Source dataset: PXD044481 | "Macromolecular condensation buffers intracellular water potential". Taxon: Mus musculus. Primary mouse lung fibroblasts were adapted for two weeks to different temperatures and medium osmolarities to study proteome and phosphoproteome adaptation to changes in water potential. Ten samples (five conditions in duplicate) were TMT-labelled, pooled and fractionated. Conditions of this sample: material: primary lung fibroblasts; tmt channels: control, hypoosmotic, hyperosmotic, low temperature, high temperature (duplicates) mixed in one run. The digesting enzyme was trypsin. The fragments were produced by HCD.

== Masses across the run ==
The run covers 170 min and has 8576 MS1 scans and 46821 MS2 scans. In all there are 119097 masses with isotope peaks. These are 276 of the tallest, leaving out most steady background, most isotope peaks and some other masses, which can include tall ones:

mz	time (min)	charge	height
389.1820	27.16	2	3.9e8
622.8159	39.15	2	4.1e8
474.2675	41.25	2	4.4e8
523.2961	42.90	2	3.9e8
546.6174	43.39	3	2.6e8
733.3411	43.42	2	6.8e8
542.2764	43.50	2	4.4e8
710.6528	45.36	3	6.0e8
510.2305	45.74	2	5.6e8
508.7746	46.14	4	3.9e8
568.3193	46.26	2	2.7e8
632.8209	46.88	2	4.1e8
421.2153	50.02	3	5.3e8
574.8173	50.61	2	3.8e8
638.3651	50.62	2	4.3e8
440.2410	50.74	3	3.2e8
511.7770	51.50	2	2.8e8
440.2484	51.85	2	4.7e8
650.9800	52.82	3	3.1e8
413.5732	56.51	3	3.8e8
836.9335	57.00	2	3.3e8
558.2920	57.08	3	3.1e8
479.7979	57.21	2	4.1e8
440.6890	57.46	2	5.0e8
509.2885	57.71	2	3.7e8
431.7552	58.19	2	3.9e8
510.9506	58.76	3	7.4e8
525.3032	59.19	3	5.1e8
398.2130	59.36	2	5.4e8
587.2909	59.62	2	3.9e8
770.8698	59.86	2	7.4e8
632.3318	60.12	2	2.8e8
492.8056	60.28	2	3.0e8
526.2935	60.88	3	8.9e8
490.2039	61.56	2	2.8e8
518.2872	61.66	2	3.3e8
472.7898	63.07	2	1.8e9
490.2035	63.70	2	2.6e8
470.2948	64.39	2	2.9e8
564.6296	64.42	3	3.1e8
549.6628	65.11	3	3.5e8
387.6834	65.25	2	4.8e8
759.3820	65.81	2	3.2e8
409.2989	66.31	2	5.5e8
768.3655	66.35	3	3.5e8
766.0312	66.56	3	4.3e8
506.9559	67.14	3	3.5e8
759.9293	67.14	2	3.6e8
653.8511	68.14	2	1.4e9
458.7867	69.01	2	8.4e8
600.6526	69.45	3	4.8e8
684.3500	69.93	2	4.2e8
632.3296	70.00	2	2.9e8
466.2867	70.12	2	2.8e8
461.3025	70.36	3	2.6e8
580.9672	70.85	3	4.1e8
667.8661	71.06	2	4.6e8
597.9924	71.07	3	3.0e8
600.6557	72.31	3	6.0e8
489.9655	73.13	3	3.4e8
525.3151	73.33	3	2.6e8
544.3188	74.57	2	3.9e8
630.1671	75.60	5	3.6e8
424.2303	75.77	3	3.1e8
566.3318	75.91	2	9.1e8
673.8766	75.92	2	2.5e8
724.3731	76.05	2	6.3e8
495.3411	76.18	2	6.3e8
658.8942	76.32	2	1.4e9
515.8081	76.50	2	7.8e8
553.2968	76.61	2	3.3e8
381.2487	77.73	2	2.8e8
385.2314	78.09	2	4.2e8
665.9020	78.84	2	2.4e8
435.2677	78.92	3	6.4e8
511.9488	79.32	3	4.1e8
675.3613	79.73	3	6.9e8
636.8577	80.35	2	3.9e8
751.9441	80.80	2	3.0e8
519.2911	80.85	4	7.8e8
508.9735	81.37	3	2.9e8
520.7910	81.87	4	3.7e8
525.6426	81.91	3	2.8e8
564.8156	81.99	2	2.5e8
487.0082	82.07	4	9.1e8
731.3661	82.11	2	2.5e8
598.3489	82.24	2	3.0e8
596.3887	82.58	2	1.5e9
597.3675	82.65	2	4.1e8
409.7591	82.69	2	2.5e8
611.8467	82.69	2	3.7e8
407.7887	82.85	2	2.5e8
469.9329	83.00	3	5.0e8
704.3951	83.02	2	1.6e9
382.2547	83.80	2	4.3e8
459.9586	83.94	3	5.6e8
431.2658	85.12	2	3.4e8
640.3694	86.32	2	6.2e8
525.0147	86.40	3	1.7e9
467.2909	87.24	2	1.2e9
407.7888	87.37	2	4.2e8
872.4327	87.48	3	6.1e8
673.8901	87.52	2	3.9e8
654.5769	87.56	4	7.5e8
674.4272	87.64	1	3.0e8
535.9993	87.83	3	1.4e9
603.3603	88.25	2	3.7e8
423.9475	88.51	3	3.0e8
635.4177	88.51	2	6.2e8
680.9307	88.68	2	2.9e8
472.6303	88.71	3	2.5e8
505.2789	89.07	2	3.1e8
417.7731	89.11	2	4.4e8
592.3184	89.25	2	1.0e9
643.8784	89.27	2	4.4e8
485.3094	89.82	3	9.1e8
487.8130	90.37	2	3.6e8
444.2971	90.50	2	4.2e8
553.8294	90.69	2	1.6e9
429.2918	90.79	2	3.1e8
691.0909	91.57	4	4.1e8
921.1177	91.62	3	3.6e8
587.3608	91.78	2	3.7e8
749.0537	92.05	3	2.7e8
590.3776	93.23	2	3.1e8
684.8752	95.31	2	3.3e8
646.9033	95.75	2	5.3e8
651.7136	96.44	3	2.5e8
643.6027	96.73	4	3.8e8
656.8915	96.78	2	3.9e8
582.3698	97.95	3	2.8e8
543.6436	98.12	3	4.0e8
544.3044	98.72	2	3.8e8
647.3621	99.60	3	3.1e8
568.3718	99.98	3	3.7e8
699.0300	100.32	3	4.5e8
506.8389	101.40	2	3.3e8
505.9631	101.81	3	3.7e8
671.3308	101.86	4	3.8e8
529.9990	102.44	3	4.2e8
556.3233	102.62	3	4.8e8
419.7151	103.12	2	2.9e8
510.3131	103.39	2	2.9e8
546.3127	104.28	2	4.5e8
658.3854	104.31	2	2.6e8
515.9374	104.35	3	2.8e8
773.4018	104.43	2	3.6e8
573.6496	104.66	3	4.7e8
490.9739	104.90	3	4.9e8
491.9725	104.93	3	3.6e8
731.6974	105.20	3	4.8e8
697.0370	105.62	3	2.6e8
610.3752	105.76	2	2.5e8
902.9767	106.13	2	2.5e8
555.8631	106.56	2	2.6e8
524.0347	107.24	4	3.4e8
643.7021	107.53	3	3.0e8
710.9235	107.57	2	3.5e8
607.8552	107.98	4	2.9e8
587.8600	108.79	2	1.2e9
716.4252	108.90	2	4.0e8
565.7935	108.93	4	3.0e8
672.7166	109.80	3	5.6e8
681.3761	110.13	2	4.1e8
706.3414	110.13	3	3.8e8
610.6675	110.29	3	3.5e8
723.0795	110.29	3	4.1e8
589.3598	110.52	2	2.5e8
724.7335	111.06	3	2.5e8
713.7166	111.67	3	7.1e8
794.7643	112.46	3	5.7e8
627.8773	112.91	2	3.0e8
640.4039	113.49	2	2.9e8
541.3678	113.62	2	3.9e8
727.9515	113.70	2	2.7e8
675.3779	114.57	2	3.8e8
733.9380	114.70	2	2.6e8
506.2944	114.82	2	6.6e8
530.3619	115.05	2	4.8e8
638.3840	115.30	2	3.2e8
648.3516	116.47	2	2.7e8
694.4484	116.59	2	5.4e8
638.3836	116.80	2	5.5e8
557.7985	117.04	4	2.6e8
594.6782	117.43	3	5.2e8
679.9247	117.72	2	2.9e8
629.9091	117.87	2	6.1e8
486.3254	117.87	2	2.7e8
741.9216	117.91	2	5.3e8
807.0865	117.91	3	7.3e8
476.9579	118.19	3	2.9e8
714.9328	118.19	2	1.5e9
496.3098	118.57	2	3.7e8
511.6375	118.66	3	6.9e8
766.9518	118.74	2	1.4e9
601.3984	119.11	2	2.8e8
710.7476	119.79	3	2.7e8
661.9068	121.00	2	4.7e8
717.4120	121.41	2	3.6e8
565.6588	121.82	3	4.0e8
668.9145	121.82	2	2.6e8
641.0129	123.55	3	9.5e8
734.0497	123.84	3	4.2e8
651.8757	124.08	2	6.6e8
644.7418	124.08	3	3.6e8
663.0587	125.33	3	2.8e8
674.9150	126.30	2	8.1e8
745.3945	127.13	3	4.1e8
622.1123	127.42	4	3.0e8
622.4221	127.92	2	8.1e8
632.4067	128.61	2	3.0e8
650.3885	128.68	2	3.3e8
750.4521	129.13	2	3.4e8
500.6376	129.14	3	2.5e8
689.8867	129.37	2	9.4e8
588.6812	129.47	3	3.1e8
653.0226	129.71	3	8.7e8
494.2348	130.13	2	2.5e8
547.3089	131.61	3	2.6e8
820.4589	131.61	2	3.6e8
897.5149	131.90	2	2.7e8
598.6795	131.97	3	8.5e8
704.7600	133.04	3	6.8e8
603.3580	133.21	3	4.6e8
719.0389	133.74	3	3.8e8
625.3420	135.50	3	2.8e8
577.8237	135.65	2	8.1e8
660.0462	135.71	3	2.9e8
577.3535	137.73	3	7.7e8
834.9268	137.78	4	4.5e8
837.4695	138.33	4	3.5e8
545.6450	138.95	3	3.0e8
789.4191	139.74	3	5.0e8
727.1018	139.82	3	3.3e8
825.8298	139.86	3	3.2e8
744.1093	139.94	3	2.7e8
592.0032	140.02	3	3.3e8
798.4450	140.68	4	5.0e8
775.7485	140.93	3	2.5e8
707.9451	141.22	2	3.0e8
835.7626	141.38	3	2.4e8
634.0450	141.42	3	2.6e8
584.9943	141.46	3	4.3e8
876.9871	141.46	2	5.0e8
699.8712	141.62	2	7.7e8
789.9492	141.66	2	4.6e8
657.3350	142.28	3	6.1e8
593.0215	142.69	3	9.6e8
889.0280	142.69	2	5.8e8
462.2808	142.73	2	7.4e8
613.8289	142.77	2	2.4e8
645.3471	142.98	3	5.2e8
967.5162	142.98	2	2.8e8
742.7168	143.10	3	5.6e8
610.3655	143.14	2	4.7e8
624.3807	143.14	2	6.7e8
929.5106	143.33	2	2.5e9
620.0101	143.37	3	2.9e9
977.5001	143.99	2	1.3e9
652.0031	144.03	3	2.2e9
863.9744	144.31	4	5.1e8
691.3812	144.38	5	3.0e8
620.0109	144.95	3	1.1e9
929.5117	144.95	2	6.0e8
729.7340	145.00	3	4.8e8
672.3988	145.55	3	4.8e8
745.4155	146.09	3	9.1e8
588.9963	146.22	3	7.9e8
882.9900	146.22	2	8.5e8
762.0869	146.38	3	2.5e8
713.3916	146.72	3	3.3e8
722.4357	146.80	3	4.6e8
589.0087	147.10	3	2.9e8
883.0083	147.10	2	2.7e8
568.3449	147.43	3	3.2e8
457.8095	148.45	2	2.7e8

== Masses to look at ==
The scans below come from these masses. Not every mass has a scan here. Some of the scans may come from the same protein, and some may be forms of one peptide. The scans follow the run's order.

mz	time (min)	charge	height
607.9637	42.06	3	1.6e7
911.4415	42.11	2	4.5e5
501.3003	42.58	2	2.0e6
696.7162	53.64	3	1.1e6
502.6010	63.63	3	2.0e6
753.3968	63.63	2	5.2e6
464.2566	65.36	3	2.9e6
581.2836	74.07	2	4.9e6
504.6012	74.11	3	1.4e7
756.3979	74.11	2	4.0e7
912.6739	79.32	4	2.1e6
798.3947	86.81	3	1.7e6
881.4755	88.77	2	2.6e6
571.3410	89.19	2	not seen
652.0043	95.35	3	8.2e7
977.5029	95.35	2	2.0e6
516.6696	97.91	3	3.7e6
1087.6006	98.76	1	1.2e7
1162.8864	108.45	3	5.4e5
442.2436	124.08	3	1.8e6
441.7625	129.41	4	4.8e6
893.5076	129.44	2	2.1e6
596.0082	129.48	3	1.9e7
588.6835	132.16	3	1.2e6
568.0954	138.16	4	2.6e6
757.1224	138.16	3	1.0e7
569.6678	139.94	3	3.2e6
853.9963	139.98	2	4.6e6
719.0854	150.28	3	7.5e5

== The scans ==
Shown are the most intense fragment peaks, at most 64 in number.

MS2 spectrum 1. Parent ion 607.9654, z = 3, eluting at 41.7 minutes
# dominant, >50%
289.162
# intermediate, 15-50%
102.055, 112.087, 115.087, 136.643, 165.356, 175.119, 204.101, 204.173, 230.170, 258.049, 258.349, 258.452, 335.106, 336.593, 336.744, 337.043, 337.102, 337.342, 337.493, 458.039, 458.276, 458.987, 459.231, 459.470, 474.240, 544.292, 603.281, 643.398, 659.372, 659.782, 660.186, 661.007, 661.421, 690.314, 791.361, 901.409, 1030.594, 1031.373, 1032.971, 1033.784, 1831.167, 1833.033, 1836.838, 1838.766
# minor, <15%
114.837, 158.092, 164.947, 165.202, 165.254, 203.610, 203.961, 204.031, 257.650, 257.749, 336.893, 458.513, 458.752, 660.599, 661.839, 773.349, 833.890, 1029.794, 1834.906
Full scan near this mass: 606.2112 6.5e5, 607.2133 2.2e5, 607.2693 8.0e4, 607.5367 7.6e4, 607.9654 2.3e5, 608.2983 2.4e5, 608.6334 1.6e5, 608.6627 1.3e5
Match: [+229.1629]-EDESTISGDRVDGGR, highly likely, 90%
Marked peaks:
mz,ion
289.162,y3
175.119,y1
230.170,cleaved tag
791.361,b5
901.409,y9-NH3
474.240,b2
603.281,b3
112.087,immonium R-NH3
690.314,b4
102.055,immonium E
158.092,y1-NH3
773.349,b5-H2O

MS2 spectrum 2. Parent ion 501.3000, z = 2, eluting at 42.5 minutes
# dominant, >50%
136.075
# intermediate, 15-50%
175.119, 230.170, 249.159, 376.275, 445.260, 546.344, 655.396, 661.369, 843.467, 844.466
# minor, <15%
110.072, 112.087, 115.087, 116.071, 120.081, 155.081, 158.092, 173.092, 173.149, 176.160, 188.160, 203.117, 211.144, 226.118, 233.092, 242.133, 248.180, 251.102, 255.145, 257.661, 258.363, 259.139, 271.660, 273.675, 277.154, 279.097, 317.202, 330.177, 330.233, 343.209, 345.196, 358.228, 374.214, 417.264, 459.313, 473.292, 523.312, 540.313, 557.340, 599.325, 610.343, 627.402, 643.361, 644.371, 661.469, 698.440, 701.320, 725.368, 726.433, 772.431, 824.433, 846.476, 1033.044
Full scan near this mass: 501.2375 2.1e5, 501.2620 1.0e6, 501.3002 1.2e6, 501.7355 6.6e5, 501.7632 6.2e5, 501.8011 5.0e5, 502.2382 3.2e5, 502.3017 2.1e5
Match: [+229.1629]-QSPLATR, almost certain, 98%
Marked peaks:
mz,ion
175.119,y1
230.170,cleaved tag
445.260,b2
655.396,b4
358.228,b1
158.092,y1-NH3
644.371,y6
726.433,b5
259.139,y2-NH3
557.340,y5
330.233,a1
112.087,immonium R-NH3
627.402,a4
698.440,a5
417.264,a2
540.313,y5-NH3
330.177,y3-NH3

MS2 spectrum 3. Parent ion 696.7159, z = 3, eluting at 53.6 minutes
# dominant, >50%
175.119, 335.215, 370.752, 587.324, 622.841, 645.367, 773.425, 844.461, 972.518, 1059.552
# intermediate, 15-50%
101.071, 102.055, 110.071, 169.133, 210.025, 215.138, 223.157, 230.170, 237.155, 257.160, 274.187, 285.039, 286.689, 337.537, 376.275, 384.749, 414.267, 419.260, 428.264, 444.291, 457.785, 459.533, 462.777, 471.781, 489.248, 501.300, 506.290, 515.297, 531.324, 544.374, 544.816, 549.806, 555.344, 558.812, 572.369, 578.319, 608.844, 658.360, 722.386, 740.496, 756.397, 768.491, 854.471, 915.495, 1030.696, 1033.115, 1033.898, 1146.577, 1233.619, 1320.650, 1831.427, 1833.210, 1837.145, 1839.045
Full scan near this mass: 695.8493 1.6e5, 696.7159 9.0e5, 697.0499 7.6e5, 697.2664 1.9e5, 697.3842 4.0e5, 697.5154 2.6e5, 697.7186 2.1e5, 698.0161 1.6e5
Match: [+229.1629]-RSVPVSSSSGAAQNSGIVR, almost certain, 99%
Marked peaks:
mz,ion
175.119,y1
587.324,b10²⁺
844.461,y8
773.425,y7
645.367,y6
972.518,y10
622.841,b11²⁺
1059.552,y11
335.215,b4²⁺
555.344,b3-NH3
515.297,b8²⁺
471.781,b7²⁺
384.749,b5²⁺
428.264,b6²⁺
1320.650,y14
578.319,b10-H2O²⁺
549.806,b9-H2O²⁺
230.170,cleaved tag
506.290,b8-H2O²⁺
756.397,y7-NH3
915.495,y9
1146.577,y12
531.324,y5
274.187,y2
558.812,b9²⁺
572.369,b3
444.291,y4
101.071,immonium Q
740.496,a5
286.689,b3²⁺
544.374,a3
768.491,b5
1233.619,y13
462.777,b7-H2O²⁺
658.360,b12²⁺
237.155,b2²⁺
722.386,b13²⁺
419.260,b6-H2O²⁺
257.160,y2-NH3

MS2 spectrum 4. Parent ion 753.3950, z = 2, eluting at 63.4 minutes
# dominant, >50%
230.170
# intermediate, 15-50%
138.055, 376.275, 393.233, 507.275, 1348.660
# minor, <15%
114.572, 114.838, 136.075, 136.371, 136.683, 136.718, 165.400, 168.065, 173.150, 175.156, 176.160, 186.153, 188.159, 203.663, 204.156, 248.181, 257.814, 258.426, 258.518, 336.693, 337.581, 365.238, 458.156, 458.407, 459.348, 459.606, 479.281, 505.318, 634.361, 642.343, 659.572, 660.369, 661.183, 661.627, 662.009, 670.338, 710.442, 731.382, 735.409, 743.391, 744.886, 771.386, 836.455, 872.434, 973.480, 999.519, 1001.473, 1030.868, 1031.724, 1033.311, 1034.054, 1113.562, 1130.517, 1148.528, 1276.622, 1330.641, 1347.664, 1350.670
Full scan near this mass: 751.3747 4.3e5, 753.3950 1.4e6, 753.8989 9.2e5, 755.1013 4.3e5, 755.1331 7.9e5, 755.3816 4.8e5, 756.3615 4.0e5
Match: [+229.1629]-YNYTTEEK[+229.1629], almost certain, 99%
Marked peaks:
mz,ion
230.170,cleaved tag
376.275,y1
507.275,b2
393.233,b1
365.238,a1
505.318,y2
836.455,y5
642.343,a3
670.338,b3
771.386,b4
735.409,y4
1113.562,y7
1001.473,b6
999.519,y6
634.361,y3
1130.517,b7
479.281,a2
872.434,b5
744.886,prec-NH3²⁺
136.075,immonium Y
743.391,a4
973.480,a6

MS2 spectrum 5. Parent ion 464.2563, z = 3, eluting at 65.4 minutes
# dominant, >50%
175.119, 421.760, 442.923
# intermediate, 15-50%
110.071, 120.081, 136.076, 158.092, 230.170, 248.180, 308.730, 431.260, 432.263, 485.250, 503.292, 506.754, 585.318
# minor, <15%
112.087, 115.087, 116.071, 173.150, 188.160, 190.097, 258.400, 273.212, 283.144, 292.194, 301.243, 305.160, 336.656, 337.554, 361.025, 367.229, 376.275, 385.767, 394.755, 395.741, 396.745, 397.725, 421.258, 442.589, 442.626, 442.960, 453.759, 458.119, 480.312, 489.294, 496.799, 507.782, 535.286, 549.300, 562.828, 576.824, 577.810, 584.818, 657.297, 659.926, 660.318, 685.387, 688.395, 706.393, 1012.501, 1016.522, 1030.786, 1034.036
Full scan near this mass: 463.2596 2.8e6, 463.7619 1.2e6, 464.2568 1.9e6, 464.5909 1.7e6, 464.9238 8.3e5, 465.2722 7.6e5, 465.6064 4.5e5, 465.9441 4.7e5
Match: [+229.1629]-M[+15.9949]K[+229.1629]GDYFR, almost certain, 99%
Marked peaks:
mz,ion
442.923,prec-CH4SO³⁺
175.119,y1
120.081,immonium F
230.170,cleaved tag
485.250,y3
136.076,immonium Y
158.092,y1-NH3
507.782,y6²⁺
112.087,immonium R-NH3
305.160,y2-NH3
453.759,b4²⁺
657.297,y5
535.286,b5²⁺

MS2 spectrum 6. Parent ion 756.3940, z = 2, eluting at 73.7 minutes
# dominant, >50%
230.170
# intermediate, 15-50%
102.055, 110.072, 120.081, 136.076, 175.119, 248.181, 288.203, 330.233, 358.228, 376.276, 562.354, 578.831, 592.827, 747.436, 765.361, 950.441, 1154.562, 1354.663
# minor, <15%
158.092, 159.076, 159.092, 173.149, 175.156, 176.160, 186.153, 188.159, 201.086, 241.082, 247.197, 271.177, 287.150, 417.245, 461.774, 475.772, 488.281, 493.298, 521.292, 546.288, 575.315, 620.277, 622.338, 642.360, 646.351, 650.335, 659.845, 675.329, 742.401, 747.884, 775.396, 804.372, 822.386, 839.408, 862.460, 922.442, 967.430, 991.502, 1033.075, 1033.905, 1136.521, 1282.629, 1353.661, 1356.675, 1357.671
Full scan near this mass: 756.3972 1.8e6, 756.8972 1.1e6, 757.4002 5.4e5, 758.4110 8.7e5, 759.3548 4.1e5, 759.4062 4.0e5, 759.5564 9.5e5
Match: [+229.1629]-QYEDGQWK[+229.1629], highly likely, 90%
Marked peaks:
mz,ion
230.170,cleaved tag
765.361,b4
358.228,b1
747.436,y4
376.276,y1
562.354,y2
136.076,immonium Y
330.233,a1
950.441,b6
102.055,immonium E
1154.562,y7
521.292,b2
650.335,b3
862.460,y5
991.502,y6
1136.521,b7
922.442,a6
804.372,b5-H2O
493.298,a2
747.884,prec-NH3²⁺
622.338,a3
822.386,b5
159.092,immonium W

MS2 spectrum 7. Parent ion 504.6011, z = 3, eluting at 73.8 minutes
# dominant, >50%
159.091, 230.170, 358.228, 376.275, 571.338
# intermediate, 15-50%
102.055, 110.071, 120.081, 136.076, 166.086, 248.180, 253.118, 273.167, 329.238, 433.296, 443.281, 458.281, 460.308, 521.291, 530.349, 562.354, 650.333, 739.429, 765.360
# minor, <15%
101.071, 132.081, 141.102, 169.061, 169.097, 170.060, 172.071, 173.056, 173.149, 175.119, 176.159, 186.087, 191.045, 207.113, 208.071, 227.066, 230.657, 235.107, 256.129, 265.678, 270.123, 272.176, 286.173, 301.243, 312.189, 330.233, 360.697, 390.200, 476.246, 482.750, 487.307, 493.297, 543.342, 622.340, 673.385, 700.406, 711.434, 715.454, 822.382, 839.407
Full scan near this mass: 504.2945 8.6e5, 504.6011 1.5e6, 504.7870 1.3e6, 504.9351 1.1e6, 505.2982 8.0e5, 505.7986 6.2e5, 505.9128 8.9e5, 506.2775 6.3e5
The same neutral mass as scan 6, at another charge and at about the same time. Recurring here: that scan's b1, b2, b3, b4, b5, y1 and y2.
Match: [+229.1629]-QYEDGQWK[+229.1629], almost certain, 99%
Marked peaks:
mz,ion
376.275,y1
230.170,cleaved tag
358.228,b1
159.091,immonium W
562.354,y2
521.291,b2
136.076,immonium Y
102.055,immonium E
765.360,b4
273.167,y2-NH3²⁺
650.333,b3
101.071,immonium Q
330.233,a1
822.382,b5
493.297,a2
622.340,a3
673.385,y3-NH3

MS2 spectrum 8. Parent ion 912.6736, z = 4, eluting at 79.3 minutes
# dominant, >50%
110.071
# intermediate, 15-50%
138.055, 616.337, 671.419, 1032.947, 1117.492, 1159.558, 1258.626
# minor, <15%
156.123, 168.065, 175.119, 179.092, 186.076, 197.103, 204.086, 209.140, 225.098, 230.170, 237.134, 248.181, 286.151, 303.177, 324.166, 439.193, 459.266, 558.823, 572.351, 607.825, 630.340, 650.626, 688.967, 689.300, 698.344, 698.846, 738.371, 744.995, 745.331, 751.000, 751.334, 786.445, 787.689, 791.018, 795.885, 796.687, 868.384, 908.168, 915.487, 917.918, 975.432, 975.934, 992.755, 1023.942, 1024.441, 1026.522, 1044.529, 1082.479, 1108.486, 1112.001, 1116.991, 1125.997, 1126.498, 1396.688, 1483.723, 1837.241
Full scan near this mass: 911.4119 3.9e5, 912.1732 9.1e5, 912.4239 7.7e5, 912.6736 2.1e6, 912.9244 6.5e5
Match: [+229.1629]-REDK[+229.1629]EDEDDEDDDVSHVDEEDVLGVQR selected as M+2, almost certain, 99%
Marked peaks:
mz,ion
110.071,immonium H
1159.558,y10
1117.492,b15-NH3²⁺
1032.947,b13²⁺
616.337,b6²⁺
1258.626,y11
671.419,y6
689.300,b13³⁺ M+1
1116.991,b15-H2O²⁺
175.119,y1
738.371,b8²⁺
795.885,b9²⁺
630.340,b3
1126.498,b15²⁺ M+1
459.266,y4
688.967,b13³⁺
1044.529,y9
786.445,y7
975.934,b12²⁺ M+1
225.098,internal SH
572.351,y5
915.487,y8
209.140,internal HV-CO
917.918,b11²⁺
975.432,b12²⁺
197.103,internal SH-CO
230.170,cleaved tag
1125.997,b15²⁺
698.846,y12²⁺ M+1
1082.479,b14²⁺
1024.441,b13-NH3²⁺
751.334,b15³⁺ M+1
237.134,internal HV
324.166,internal VSH
698.344,y12²⁺
286.151,y2-NH3
558.823,b5²⁺
1023.942,b13-H2O²⁺
796.687,b16³⁺
1026.522,y9-H2O
751.000,b15³⁺
439.193,internal DVSH
303.177,y2
650.626,b12³⁺
607.825,b6-NH3²⁺

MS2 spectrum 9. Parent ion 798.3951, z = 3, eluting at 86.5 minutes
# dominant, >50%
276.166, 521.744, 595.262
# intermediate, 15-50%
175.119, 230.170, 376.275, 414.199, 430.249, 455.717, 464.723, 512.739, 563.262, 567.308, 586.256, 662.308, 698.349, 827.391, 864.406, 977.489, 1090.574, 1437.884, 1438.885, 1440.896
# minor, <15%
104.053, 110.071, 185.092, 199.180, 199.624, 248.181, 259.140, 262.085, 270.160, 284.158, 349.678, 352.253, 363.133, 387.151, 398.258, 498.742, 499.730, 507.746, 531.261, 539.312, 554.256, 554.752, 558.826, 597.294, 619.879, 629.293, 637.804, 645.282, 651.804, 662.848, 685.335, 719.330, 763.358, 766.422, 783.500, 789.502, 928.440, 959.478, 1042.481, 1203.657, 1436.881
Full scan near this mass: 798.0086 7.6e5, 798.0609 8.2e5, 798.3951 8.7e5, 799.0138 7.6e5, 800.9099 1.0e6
Match: [+229.1629]-AEHMETNM[+15.9949]LILTTPSSDTR selected as M+1, almost certain, 99%
Marked peaks:
mz,ion
276.166,y2
595.262,b8²⁺
521.744,b7²⁺
230.170,cleaved tag
977.489,y9
512.739,b7-H2O²⁺
567.308,b3
414.199,b5²⁺
864.406,y8
662.308,y6
455.717,b6-H2O²⁺
464.723,b6²⁺
175.119,y1
430.249,b2
698.349,b4
1090.574,y10
827.391,b5
586.256,b8-H2O²⁺
284.158,b3²⁺
110.071,immonium H
763.358,y7
104.053,immonium M
651.804,b9²⁺
349.678,b4²⁺
387.151,internal PSSD
645.282,y6-NH3
185.092,internal PS
1042.481,b7
539.312,a3
262.085,internal NM[+15.9949]
363.133,internal TNM[+15.9949]
1203.657,y11
928.440,b6
959.478,y9-H2O
259.140,y2-NH3

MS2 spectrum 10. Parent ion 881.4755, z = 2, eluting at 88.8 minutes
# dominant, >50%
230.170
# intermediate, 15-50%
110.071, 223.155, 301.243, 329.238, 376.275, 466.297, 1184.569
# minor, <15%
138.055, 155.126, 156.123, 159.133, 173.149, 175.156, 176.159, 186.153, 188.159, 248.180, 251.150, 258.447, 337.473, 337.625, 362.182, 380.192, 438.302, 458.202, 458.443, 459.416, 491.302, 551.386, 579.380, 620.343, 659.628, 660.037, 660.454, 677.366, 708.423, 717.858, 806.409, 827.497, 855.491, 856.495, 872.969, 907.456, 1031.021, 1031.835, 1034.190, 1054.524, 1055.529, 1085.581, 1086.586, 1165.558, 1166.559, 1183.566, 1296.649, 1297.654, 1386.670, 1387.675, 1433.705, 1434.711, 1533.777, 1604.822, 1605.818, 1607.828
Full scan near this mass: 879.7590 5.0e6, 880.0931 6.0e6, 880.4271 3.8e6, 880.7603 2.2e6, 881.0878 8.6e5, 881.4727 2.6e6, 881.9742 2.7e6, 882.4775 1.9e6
Match: [+229.1629]-VHIEFTEGEDK[+229.1629], almost certain, 99%
Marked peaks:
mz,ion
230.170,cleaved tag
466.297,b2
376.275,y1
329.238,b1
301.243,a1
110.071,immonium H
223.155,internal HI-CO
677.366,y4
708.423,b4
579.380,b3
251.150,internal HI
491.302,y2
1055.529,y7 M+1
438.302,a2
1183.566,y8
907.456,y6
1054.524,y7
362.182,internal HIE-H2O
551.386,a3
1296.649,y9
806.409,y5
855.491,b5
380.192,internal HIE
1433.705,y10
620.343,y3
1165.558,y8-H2O
1085.581,b7
1086.586,b7 M+1
1386.670,b10
827.497,a5

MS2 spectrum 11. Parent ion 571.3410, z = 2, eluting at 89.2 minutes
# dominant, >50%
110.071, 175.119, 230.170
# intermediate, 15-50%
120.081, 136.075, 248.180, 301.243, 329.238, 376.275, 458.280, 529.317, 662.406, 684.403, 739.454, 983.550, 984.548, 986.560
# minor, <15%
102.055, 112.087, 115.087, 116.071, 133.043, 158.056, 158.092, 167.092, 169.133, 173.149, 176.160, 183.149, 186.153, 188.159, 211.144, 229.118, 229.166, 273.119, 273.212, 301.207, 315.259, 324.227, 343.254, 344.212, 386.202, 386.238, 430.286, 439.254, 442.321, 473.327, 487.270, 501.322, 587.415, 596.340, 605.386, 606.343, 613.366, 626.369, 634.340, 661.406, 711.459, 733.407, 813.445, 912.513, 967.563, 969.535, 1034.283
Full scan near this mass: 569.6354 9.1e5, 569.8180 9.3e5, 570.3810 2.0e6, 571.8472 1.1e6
Match: [+229.1629]-VEAPLLDR, almost certain, 99%
Marked peaks:
mz,ion
175.119,y1
230.170,cleaved tag
529.317,b3
458.280,b2
739.454,b5
329.238,b1
301.243,a1
684.403,y6
158.092,y1-NH3
813.445,y7
112.087,immonium R-NH3
273.119,y2-NH3
613.366,y5
626.369,b4
596.340,y5-NH3
439.254,internal PLLD
711.459,a5
967.563,b7
430.286,a2
386.202,y3-NH3
501.322,a3
324.227,internal PLL
102.055,immonium E

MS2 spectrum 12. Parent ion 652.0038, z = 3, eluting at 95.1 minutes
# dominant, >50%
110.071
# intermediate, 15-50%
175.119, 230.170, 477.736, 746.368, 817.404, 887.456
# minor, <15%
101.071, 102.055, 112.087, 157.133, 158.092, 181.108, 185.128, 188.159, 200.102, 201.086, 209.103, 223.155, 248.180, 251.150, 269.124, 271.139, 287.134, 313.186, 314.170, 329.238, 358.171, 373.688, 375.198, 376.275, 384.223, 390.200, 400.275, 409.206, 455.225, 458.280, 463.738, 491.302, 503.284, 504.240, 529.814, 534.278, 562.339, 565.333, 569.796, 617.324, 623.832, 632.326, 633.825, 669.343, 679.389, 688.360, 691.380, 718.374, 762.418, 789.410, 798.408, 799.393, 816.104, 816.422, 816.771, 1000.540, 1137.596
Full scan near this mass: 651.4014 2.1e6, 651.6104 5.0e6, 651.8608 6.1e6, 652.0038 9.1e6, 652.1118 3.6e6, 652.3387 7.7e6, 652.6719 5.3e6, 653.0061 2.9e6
Match: [+229.1629]-C[+57.0215]LENAHLAQALEAER, almost certain, 99%
Marked peaks:
mz,ion
110.071,immonium H
817.404,b5
746.368,b4
887.456,y8
230.170,cleaved tag
175.119,y1
477.736,b6²⁺
1000.540,y9
816.422,y7
632.326,b3
789.410,a5
688.360,y6
375.198,y3
503.284,b2
390.200,b1
617.324,y5
799.393,b5-H2O
534.278,b7²⁺
102.055,immonium E
271.139,internal AQA
569.796,b8²⁺
223.155,internal HL-CO
158.092,y1-NH3
200.102,internal AQ
251.150,internal HL
101.071,immonium Q
718.374,a4
201.086,internal EA
181.108,internal AH-CO
633.825,b9²⁺
358.171,y3-NH3
504.240,y4
185.128,internal LA
157.133,internal LA-CO
313.186,internal LAQ
1137.596,y10
314.170,internal ALE
384.223,internal LAQA
209.103,internal AH
112.087,immonium R-NH3
669.343,b10²⁺
287.134,y2-NH3
798.408,y7-H2O

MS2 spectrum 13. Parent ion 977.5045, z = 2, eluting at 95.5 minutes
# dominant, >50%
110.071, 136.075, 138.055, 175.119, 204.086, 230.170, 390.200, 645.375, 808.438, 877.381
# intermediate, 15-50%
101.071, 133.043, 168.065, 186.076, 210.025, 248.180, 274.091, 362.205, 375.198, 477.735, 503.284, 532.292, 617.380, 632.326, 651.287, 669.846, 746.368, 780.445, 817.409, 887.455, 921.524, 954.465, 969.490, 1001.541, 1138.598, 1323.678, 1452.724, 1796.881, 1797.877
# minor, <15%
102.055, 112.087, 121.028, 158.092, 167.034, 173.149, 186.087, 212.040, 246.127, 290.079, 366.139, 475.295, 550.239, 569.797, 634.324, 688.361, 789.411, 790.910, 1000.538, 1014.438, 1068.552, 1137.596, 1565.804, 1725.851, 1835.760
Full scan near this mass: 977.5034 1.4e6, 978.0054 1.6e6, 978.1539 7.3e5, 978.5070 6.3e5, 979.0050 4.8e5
Same neutral mass as scan 12, in a different charge state and at about the same time. The peaks in common include scan 12's b5, b8²⁺, y1, y3, y6, y8, y9 and y10.
Match: [+229.1629]-C[+57.0215]LENAHLAQALEAER, almost certain, 99%
Marked peaks:
mz,ion
110.071,immonium H
175.119,y1
230.170,cleaved tag
390.200,b1
133.043,immonium C(cam)
817.409,b5
632.326,b3
362.205,a1
746.368,b4
375.198,y3
887.455,y8
954.465,b6
503.284,b2
101.071,immonium Q
1137.596,y10
158.092,y1-NH3
789.411,a5
1000.538,y9
569.797,b8²⁺
112.087,immonium R-NH3
102.055,immonium E
688.361,y6

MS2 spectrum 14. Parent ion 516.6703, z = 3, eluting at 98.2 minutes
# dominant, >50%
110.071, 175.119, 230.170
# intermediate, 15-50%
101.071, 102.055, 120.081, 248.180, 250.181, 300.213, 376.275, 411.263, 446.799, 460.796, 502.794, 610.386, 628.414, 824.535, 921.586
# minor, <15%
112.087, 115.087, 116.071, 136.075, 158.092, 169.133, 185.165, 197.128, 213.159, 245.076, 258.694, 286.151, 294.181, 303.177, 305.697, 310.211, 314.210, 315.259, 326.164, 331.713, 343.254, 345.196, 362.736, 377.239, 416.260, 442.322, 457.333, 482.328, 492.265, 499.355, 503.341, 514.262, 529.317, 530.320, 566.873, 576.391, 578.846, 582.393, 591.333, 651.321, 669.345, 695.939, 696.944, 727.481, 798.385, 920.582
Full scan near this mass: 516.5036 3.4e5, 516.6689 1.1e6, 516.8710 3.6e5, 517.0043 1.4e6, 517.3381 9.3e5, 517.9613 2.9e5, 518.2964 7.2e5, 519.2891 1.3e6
Match: [+229.1629]-LRQPPVIVLQR, almost certain, 99%
Marked peaks:
mz,ion
230.170,cleaved tag
175.119,y1
250.181,b2²⁺
610.386,b3-NH3
921.586,y8
628.414,y5
101.071,immonium Q
460.796,b6²⁺
824.535,y7
411.263,b5²⁺
343.254,b1
314.210,b3²⁺
499.355,b2
566.873,b8²⁺
482.328,b2-NH3
158.092,y1-NH3
416.260,y3
112.087,immonium R-NH3
305.697,b3-NH3²⁺
727.481,y6
286.151,y2-NH3
362.736,b4²⁺
294.181,internal PPV
303.177,y2
315.259,a1
920.582,b6
310.211,internal PVI

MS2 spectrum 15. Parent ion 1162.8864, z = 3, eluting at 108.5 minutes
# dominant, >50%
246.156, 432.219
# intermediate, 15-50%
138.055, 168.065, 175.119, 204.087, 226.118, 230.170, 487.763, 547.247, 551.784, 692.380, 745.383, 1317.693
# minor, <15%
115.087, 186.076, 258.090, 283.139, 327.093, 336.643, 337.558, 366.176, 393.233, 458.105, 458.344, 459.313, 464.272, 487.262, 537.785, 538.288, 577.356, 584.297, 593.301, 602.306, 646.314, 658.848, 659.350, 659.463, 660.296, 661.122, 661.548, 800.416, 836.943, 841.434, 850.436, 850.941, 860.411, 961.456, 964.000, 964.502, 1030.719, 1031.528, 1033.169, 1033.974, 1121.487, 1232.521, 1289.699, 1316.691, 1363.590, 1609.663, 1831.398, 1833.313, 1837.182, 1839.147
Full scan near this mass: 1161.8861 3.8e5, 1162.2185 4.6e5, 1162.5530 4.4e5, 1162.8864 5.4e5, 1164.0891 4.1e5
Match: [+229.1629]-YALDEM[+15.9949]PTTLPQGTINMNQC[+57.0215]TDVVDGEAR selected as M+2, about even, 40%; else [+229.1629]-YALDEMPTTLPQGTINM[+15.9949]NQC[+57.0215]TDVVDGEAR selected as M+2, less likely, 25%; else [+229.1629]-YALDEM[+15.9949]PTTLPQGTIN[+0.9840]MNQC[+57.0215]TDVVDGEAR selected as M+1, less likely, 10%; else [+229.1629]-YALDEMP[+15.9949]TTLPQGTINMNQC[+57.0215]TDVVDGEAR selected as M+2, less likely, 5%
Marked peaks (best match):
mz,ion
432.219,y4
246.156,y2
692.380,b4
745.383,y7
230.170,cleaved tag
175.119,y1
547.247,y5
1317.693,b10-CH4SO M+1
646.314,y6
1121.487,y10
1363.590,y12
393.233,b1
961.456,y9
1316.691,b10-CH4SO
860.411,y8
283.139,internal PQG
577.356,b3
464.272,b2
1232.521,y11-NH3

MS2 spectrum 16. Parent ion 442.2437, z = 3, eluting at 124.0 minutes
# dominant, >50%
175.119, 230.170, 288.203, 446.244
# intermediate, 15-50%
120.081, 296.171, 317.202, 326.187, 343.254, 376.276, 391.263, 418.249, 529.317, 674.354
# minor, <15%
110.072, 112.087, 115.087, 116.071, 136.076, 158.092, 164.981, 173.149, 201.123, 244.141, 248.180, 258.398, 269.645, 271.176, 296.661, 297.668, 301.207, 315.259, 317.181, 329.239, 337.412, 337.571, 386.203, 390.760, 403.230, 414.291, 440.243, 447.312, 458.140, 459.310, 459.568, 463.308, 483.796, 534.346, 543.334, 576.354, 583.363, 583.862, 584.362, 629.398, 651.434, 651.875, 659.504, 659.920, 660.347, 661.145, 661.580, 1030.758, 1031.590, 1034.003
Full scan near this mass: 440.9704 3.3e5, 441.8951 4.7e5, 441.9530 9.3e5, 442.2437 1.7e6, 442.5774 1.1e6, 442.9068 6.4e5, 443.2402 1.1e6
Match: [+229.1629]-SELDQM[+15.9949]K[+229.1629], highly likely, 90%
Marked peaks:
mz,ion
230.170,cleaved tag
446.244,b2
418.249,a2
674.354,b4
376.276,y1
317.202,b1
326.187,y3²⁺
440.243,y5²⁺
459.310,y2-CH4SO

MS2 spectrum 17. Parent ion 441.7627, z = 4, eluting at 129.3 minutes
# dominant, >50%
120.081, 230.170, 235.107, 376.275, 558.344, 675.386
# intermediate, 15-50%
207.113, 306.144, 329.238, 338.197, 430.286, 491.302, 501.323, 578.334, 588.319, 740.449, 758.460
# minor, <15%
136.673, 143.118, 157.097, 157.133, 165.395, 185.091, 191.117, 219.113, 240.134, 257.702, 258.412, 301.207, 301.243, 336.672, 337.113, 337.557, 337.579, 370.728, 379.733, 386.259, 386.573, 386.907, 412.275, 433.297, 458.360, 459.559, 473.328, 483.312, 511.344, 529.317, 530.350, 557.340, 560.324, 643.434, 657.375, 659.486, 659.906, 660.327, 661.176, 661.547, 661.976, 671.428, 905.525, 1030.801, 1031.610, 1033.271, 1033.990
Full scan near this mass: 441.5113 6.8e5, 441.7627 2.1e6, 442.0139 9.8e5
Match: [+229.1629]-VTAGISFAIPSDK[+229.1629], almost certain, 99%
Marked peaks:
mz,ion
558.344,b4
120.081,immonium F
376.275,y1
235.107,internal SF
675.386,y4
230.170,cleaved tag
578.334,y3
207.113,internal SF-CO
306.144,internal SFA
501.323,b3
491.302,y2
740.449,b6-H2O
329.238,b1
430.286,b2
338.197,y4²⁺
758.460,b6
671.428,b5
301.243,a1
657.375,y4-H2O
412.275,b2-H2O
157.097,internal PS-CO
643.434,a5
185.091,internal PS
473.328,a3
219.113,internal FA
560.324,y3-H2O
530.350,a4
191.117,internal FA-CO
483.312,b3-H2O
905.525,b7

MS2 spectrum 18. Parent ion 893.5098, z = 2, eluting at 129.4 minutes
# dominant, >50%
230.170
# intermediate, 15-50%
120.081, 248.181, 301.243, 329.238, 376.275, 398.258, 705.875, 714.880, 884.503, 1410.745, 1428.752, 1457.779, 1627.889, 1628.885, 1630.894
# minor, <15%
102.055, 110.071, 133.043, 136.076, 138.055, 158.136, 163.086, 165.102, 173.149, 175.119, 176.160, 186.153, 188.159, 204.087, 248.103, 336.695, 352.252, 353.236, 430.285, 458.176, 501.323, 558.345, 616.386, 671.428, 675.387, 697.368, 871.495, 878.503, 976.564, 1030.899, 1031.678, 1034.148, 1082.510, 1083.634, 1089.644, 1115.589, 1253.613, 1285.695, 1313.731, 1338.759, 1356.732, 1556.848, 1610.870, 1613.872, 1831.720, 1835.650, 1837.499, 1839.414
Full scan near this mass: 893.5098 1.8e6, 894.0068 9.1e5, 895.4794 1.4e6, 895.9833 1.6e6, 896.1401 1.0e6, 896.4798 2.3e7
Relative to scan 17, this peptide measures about 21.98 Da heavier. Shared peaks include scan 17's b1, b2, b3, b4, b5 and y1. Moved by the same mass: that scan's y4 to 697.368.
Match: [+229.1629]-VTAGISFAIPSDK[+229.1629], carrying a sodium ion in place of a proton (+21.982 Da) at an undetermined site, highly likely, 90%
Marked peaks:
mz,ion
230.170,cleaved tag
376.275,y1
1410.745,b12
120.081,immonium F
329.238,b1
1457.779,y12
301.243,a1
884.503,prec-H2O²⁺
697.368,y4
430.285,b2
558.345,b4
1285.695,y10
976.564,b8
1089.644,b9
1115.589,y8
671.428,b5
501.323,b3
1356.732,y11

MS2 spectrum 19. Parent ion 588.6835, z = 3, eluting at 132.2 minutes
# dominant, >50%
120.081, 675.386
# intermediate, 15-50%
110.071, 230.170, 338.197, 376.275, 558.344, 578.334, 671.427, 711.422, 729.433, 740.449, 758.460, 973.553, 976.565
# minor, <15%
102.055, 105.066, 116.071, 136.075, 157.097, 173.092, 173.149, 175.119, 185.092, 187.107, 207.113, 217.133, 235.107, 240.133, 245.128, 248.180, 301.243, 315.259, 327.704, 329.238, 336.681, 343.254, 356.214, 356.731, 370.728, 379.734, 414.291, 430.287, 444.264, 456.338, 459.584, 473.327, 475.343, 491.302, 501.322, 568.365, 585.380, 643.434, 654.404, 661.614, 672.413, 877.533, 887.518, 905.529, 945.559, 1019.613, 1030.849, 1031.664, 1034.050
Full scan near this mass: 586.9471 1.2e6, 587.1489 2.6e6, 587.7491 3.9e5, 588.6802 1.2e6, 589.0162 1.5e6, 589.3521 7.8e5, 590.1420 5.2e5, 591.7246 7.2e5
Same neutral mass as scan 17, in a different charge state, but 3 min later. Recurring here: that scan's b5, b6, b7, y1, y2, y3, y4 and y4²⁺.
Match: [+229.1629]-VTAGISFAIPSDK[+229.1629], almost certain, 99%
Marked peaks:
mz,ion
120.081,immonium F
675.386,y4
230.170,cleaved tag
376.275,y1
740.449,b6-H2O
758.460,b6
578.334,y3
558.344,b4
671.427,b5
338.197,y4²⁺
976.565,b8
491.302,y2
905.529,b7
887.518,b7-H2O
329.238,b1
501.322,b3
473.327,a3
157.097,internal PS-CO
430.287,b2
643.434,a5
207.113,internal SF-CO
185.092,internal PS
877.533,a7
301.243,a1
235.107,internal SF
173.092,internal TA

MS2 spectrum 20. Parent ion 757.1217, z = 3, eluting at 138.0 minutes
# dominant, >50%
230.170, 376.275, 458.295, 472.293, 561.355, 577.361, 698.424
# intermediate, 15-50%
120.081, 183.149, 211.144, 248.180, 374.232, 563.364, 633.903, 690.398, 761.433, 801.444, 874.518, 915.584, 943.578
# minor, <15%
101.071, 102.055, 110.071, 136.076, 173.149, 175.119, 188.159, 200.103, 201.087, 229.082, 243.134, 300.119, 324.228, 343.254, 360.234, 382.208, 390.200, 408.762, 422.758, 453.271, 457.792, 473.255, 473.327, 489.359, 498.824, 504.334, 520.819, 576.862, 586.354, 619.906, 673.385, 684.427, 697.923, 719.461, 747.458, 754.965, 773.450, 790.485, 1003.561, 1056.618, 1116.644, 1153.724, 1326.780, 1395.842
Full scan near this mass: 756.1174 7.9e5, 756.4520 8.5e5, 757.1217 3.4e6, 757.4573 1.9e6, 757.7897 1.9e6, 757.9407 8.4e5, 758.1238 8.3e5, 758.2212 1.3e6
Match: [+229.1629]-C[+57.0215]K[+229.1629]PVPLLELAEGQK[+229.1629], almost certain, 99%
Marked peaks:
mz,ion
472.293,b4²⁺
230.170,cleaved tag
698.424,b8²⁺
577.361,b6²⁺
376.275,y1
561.355,y3
633.903,b7²⁺
761.433,y5
690.398,y4
943.578,b4
374.232,b2²⁺
183.149,internal PL-CO
211.144,internal PL
874.518,y6
915.584,a4
754.965,b9²⁺
1003.561,y7
201.087,internal AE
504.334,y2
520.819,b5²⁺
747.458,b2
1116.644,y8
1326.780,y10
390.200,b1
243.134,internal LE
453.271,internal PLLE
422.758,b3²⁺
102.055,immonium E
790.485,b10²⁺
1153.724,b6
1395.842,b8
101.071,immonium Q
719.461,a2
324.228,internal PLL

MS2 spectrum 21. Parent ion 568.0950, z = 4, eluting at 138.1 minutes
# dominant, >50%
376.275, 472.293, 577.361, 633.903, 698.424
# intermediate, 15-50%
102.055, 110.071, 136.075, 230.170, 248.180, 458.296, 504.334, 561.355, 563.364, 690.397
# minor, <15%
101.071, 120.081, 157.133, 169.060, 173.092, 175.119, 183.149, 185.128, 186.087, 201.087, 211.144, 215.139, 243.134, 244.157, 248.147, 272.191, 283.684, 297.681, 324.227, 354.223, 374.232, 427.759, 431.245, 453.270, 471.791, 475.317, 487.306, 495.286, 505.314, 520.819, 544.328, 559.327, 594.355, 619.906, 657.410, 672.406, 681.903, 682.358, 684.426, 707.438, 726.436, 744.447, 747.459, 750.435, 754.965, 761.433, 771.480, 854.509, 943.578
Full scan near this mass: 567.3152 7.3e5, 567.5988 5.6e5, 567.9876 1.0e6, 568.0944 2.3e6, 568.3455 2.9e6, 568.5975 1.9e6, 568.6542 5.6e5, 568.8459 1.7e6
Same neutral mass as scan 20, at another charge and at about the same time. The peaks in common include scan 20's b7²⁺, b8²⁺, b9²⁺, y1, y2, y3, y4 and y5.
Match: [+229.1629]-C[+57.0215]K[+229.1629]PVPLLELAEGQK[+229.1629], almost certain, 99%
Marked peaks:
mz,ion
577.361,b6²⁺
472.293,b4²⁺
698.424,b8²⁺
633.903,b7²⁺
376.275,y1
561.355,y3
230.170,cleaved tag
102.055,immonium E
690.397,y4
504.334,y2
544.328,y3-NH3
374.232,b2²⁺
761.433,y5
487.306,y2-NH3
201.087,internal AE
943.578,b4
243.134,internal LE
211.144,internal PL
520.819,b5²⁺
101.071,immonium Q
173.092,internal AE-CO
183.149,internal PL-CO
244.157,y2-NH3²⁺
453.270,internal PLLE
215.139,internal LE-CO
185.128,internal LA
186.087,internal GQ
157.133,internal LA-CO
747.459,b2
754.965,b9²⁺
324.227,internal PLL

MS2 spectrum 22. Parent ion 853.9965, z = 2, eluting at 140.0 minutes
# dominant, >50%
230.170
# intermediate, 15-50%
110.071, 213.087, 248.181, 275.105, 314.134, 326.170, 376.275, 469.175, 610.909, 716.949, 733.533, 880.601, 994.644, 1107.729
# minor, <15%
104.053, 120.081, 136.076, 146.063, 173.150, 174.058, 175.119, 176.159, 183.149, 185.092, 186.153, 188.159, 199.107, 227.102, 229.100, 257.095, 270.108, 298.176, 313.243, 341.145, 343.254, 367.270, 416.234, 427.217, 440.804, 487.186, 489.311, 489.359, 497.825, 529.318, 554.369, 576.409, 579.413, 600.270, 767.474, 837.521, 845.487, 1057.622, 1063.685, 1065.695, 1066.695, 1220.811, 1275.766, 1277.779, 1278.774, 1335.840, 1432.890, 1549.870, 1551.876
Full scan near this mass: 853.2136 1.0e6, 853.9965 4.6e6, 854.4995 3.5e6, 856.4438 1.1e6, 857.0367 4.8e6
Match: [+42.0106]-MTPDLLNFK[+229.1629]K[+229.1629], almost certain, 99%
Marked peaks:
mz,ion
230.170,cleaved tag
716.949,y8²⁺
213.087,internal PD
376.275,y1
610.909,y6²⁺
326.170,internal PDL
994.644,y4
275.105,b2
469.175,b4-H2O
314.134,internal TPD
1107.729,y5
880.601,y3
733.533,y2
174.058,b1
1432.890,y8
554.369,y5²⁺
120.081,immonium F
146.063,a1
185.092,internal PD-CO
487.186,b4
104.053,immonium M
767.474,y9²⁺
1220.811,y6
1335.840,y7
199.107,internal TP
845.487,prec-NH3²⁺
600.270,b5
257.095,b2-H2O
427.217,internal TPDL

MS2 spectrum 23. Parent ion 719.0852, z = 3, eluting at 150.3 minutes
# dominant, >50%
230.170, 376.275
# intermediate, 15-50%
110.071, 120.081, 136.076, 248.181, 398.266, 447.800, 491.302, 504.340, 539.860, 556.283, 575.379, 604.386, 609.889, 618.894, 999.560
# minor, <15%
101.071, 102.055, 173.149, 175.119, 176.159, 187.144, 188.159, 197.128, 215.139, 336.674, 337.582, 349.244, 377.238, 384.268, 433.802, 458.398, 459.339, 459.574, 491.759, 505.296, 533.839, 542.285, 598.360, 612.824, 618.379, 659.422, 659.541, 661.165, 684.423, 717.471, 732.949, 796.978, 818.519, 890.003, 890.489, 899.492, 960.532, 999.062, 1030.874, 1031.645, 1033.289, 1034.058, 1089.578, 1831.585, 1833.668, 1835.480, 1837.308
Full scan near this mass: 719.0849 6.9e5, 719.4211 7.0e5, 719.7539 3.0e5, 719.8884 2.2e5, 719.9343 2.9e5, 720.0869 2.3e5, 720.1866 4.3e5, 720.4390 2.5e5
Match: no confident match

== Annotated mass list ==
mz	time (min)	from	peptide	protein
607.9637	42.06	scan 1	[+229.1629]-EDESTISGDRVDGGR	Mprip
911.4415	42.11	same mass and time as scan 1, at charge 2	[+229.1629]-EDESTISGDRVDGGR	Mprip
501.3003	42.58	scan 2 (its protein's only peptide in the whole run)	[+229.1629]-QSPLATR	Pex14 (or a close relative) (rests on one peptide)
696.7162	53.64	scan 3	[+229.1629]-RSVPVSSSSGAAQNSGIVR	Nedd1
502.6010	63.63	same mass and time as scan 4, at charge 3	[+229.1629]-YNYTTEEK[+229.1629]	Cyfip1
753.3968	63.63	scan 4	[+229.1629]-YNYTTEEK[+229.1629]	Cyfip1
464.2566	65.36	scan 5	[+229.1629]-M[+15.9949]K[+229.1629]GDYFR	Ywhab (or a close relative)
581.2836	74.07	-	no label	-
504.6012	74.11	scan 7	[+229.1629]-QYEDGQWK[+229.1629]	Mprip
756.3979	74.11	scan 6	[+229.1629]-QYEDGQWK[+229.1629]	Mprip
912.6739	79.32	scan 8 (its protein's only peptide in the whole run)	[+229.1629]-REDK[+229.1629]EDEDDEDDDVSHVDEEDVLGVQR selected as M+2	Pex14 (rests on one peptide)
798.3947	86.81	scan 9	[+229.1629]-AEHMETNM[+15.9949]LILTTPSSDTR selected as M+1	Mprip
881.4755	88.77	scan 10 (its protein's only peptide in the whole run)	[+229.1629]-VHIEFTEGEDK[+229.1629]	Hdlbp (rests on one peptide)
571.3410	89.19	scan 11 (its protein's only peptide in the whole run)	[+229.1629]-VEAPLLDR	P3h2 (rests on one peptide)
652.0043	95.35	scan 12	[+229.1629]-C[+57.0215]LENAHLAQALEAER	Mprip
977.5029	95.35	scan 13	[+229.1629]-C[+57.0215]LENAHLAQALEAER	Mprip
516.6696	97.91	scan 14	[+229.1629]-LRQPPVIVLQR	Htra1
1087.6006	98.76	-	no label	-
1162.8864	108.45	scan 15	[+229.1629]-YALDEM[+15.9949]PTTLPQGTINMNQC[+57.0215]TDVVDGEAR selected as M+2 (modification uncertain)	Mprip
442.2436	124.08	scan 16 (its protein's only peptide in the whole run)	[+229.1629]-SELDQM[+15.9949]K[+229.1629]	Ppfia2 (rests on one peptide)
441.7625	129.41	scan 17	[+229.1629]-VTAGISFAIPSDK[+229.1629]	Htra1
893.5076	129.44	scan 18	[+229.1629]-VTAGISFAIPSDK[+229.1629] plus a sodium ion in place of a proton (+21.982 Da), site not determined	Htra1
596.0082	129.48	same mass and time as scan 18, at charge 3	[+229.1629]-VTAGISFAIPSDK[+229.1629] with a sodium ion in place of a proton (+21.982 Da) (unlocalised)	Htra1
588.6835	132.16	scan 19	[+229.1629]-VTAGISFAIPSDK[+229.1629]	Htra1
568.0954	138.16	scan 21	[+229.1629]-C[+57.0215]K[+229.1629]PVPLLELAEGQK[+229.1629]	Nedd1
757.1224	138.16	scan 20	[+229.1629]-C[+57.0215]K[+229.1629]PVPLLELAEGQK[+229.1629]	Nedd1
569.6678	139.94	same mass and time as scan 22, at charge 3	[+42.0106]-MTPDLLNFK[+229.1629]K[+229.1629]	Mprip (or a close relative)
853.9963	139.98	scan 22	[+42.0106]-MTPDLLNFK[+229.1629]K[+229.1629]	Mprip (or a close relative)
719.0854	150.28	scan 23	no label	-

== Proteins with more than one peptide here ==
- Scans 1, 6, 7, 9, 12, 13, 15 and 22: 6 peptides of Myosin phosphatase Rho-interacting protein (Mprip, P97434). These scans cover residues 84-112, 246-260, 315-333, 381-390, 396-403 and 830-844 of its 1024 residues. 1 of the peptides could also come from a close relative.
- Scans 2 and 8: 2 peptides of Peroxisomal membrane protein PEX14 (Pex14, Q9R0A0). These scans cover residues 43-49 and 320-346 of its 376 residues. 1 of the peptides could also come from a close relative.
- Scans 3, 20 and 21: 2 peptides of Protein NEDD1 (Nedd1, P33215). These scans cover residues 66-79 and 324-342 of its 660 residues.
- Scans 14, 17, 18 and 19: 2 peptides of Serine protease HTRA1 (Htra1, Q9R118). These scans cover residues 142-152 and 347-359 of its 480 residues.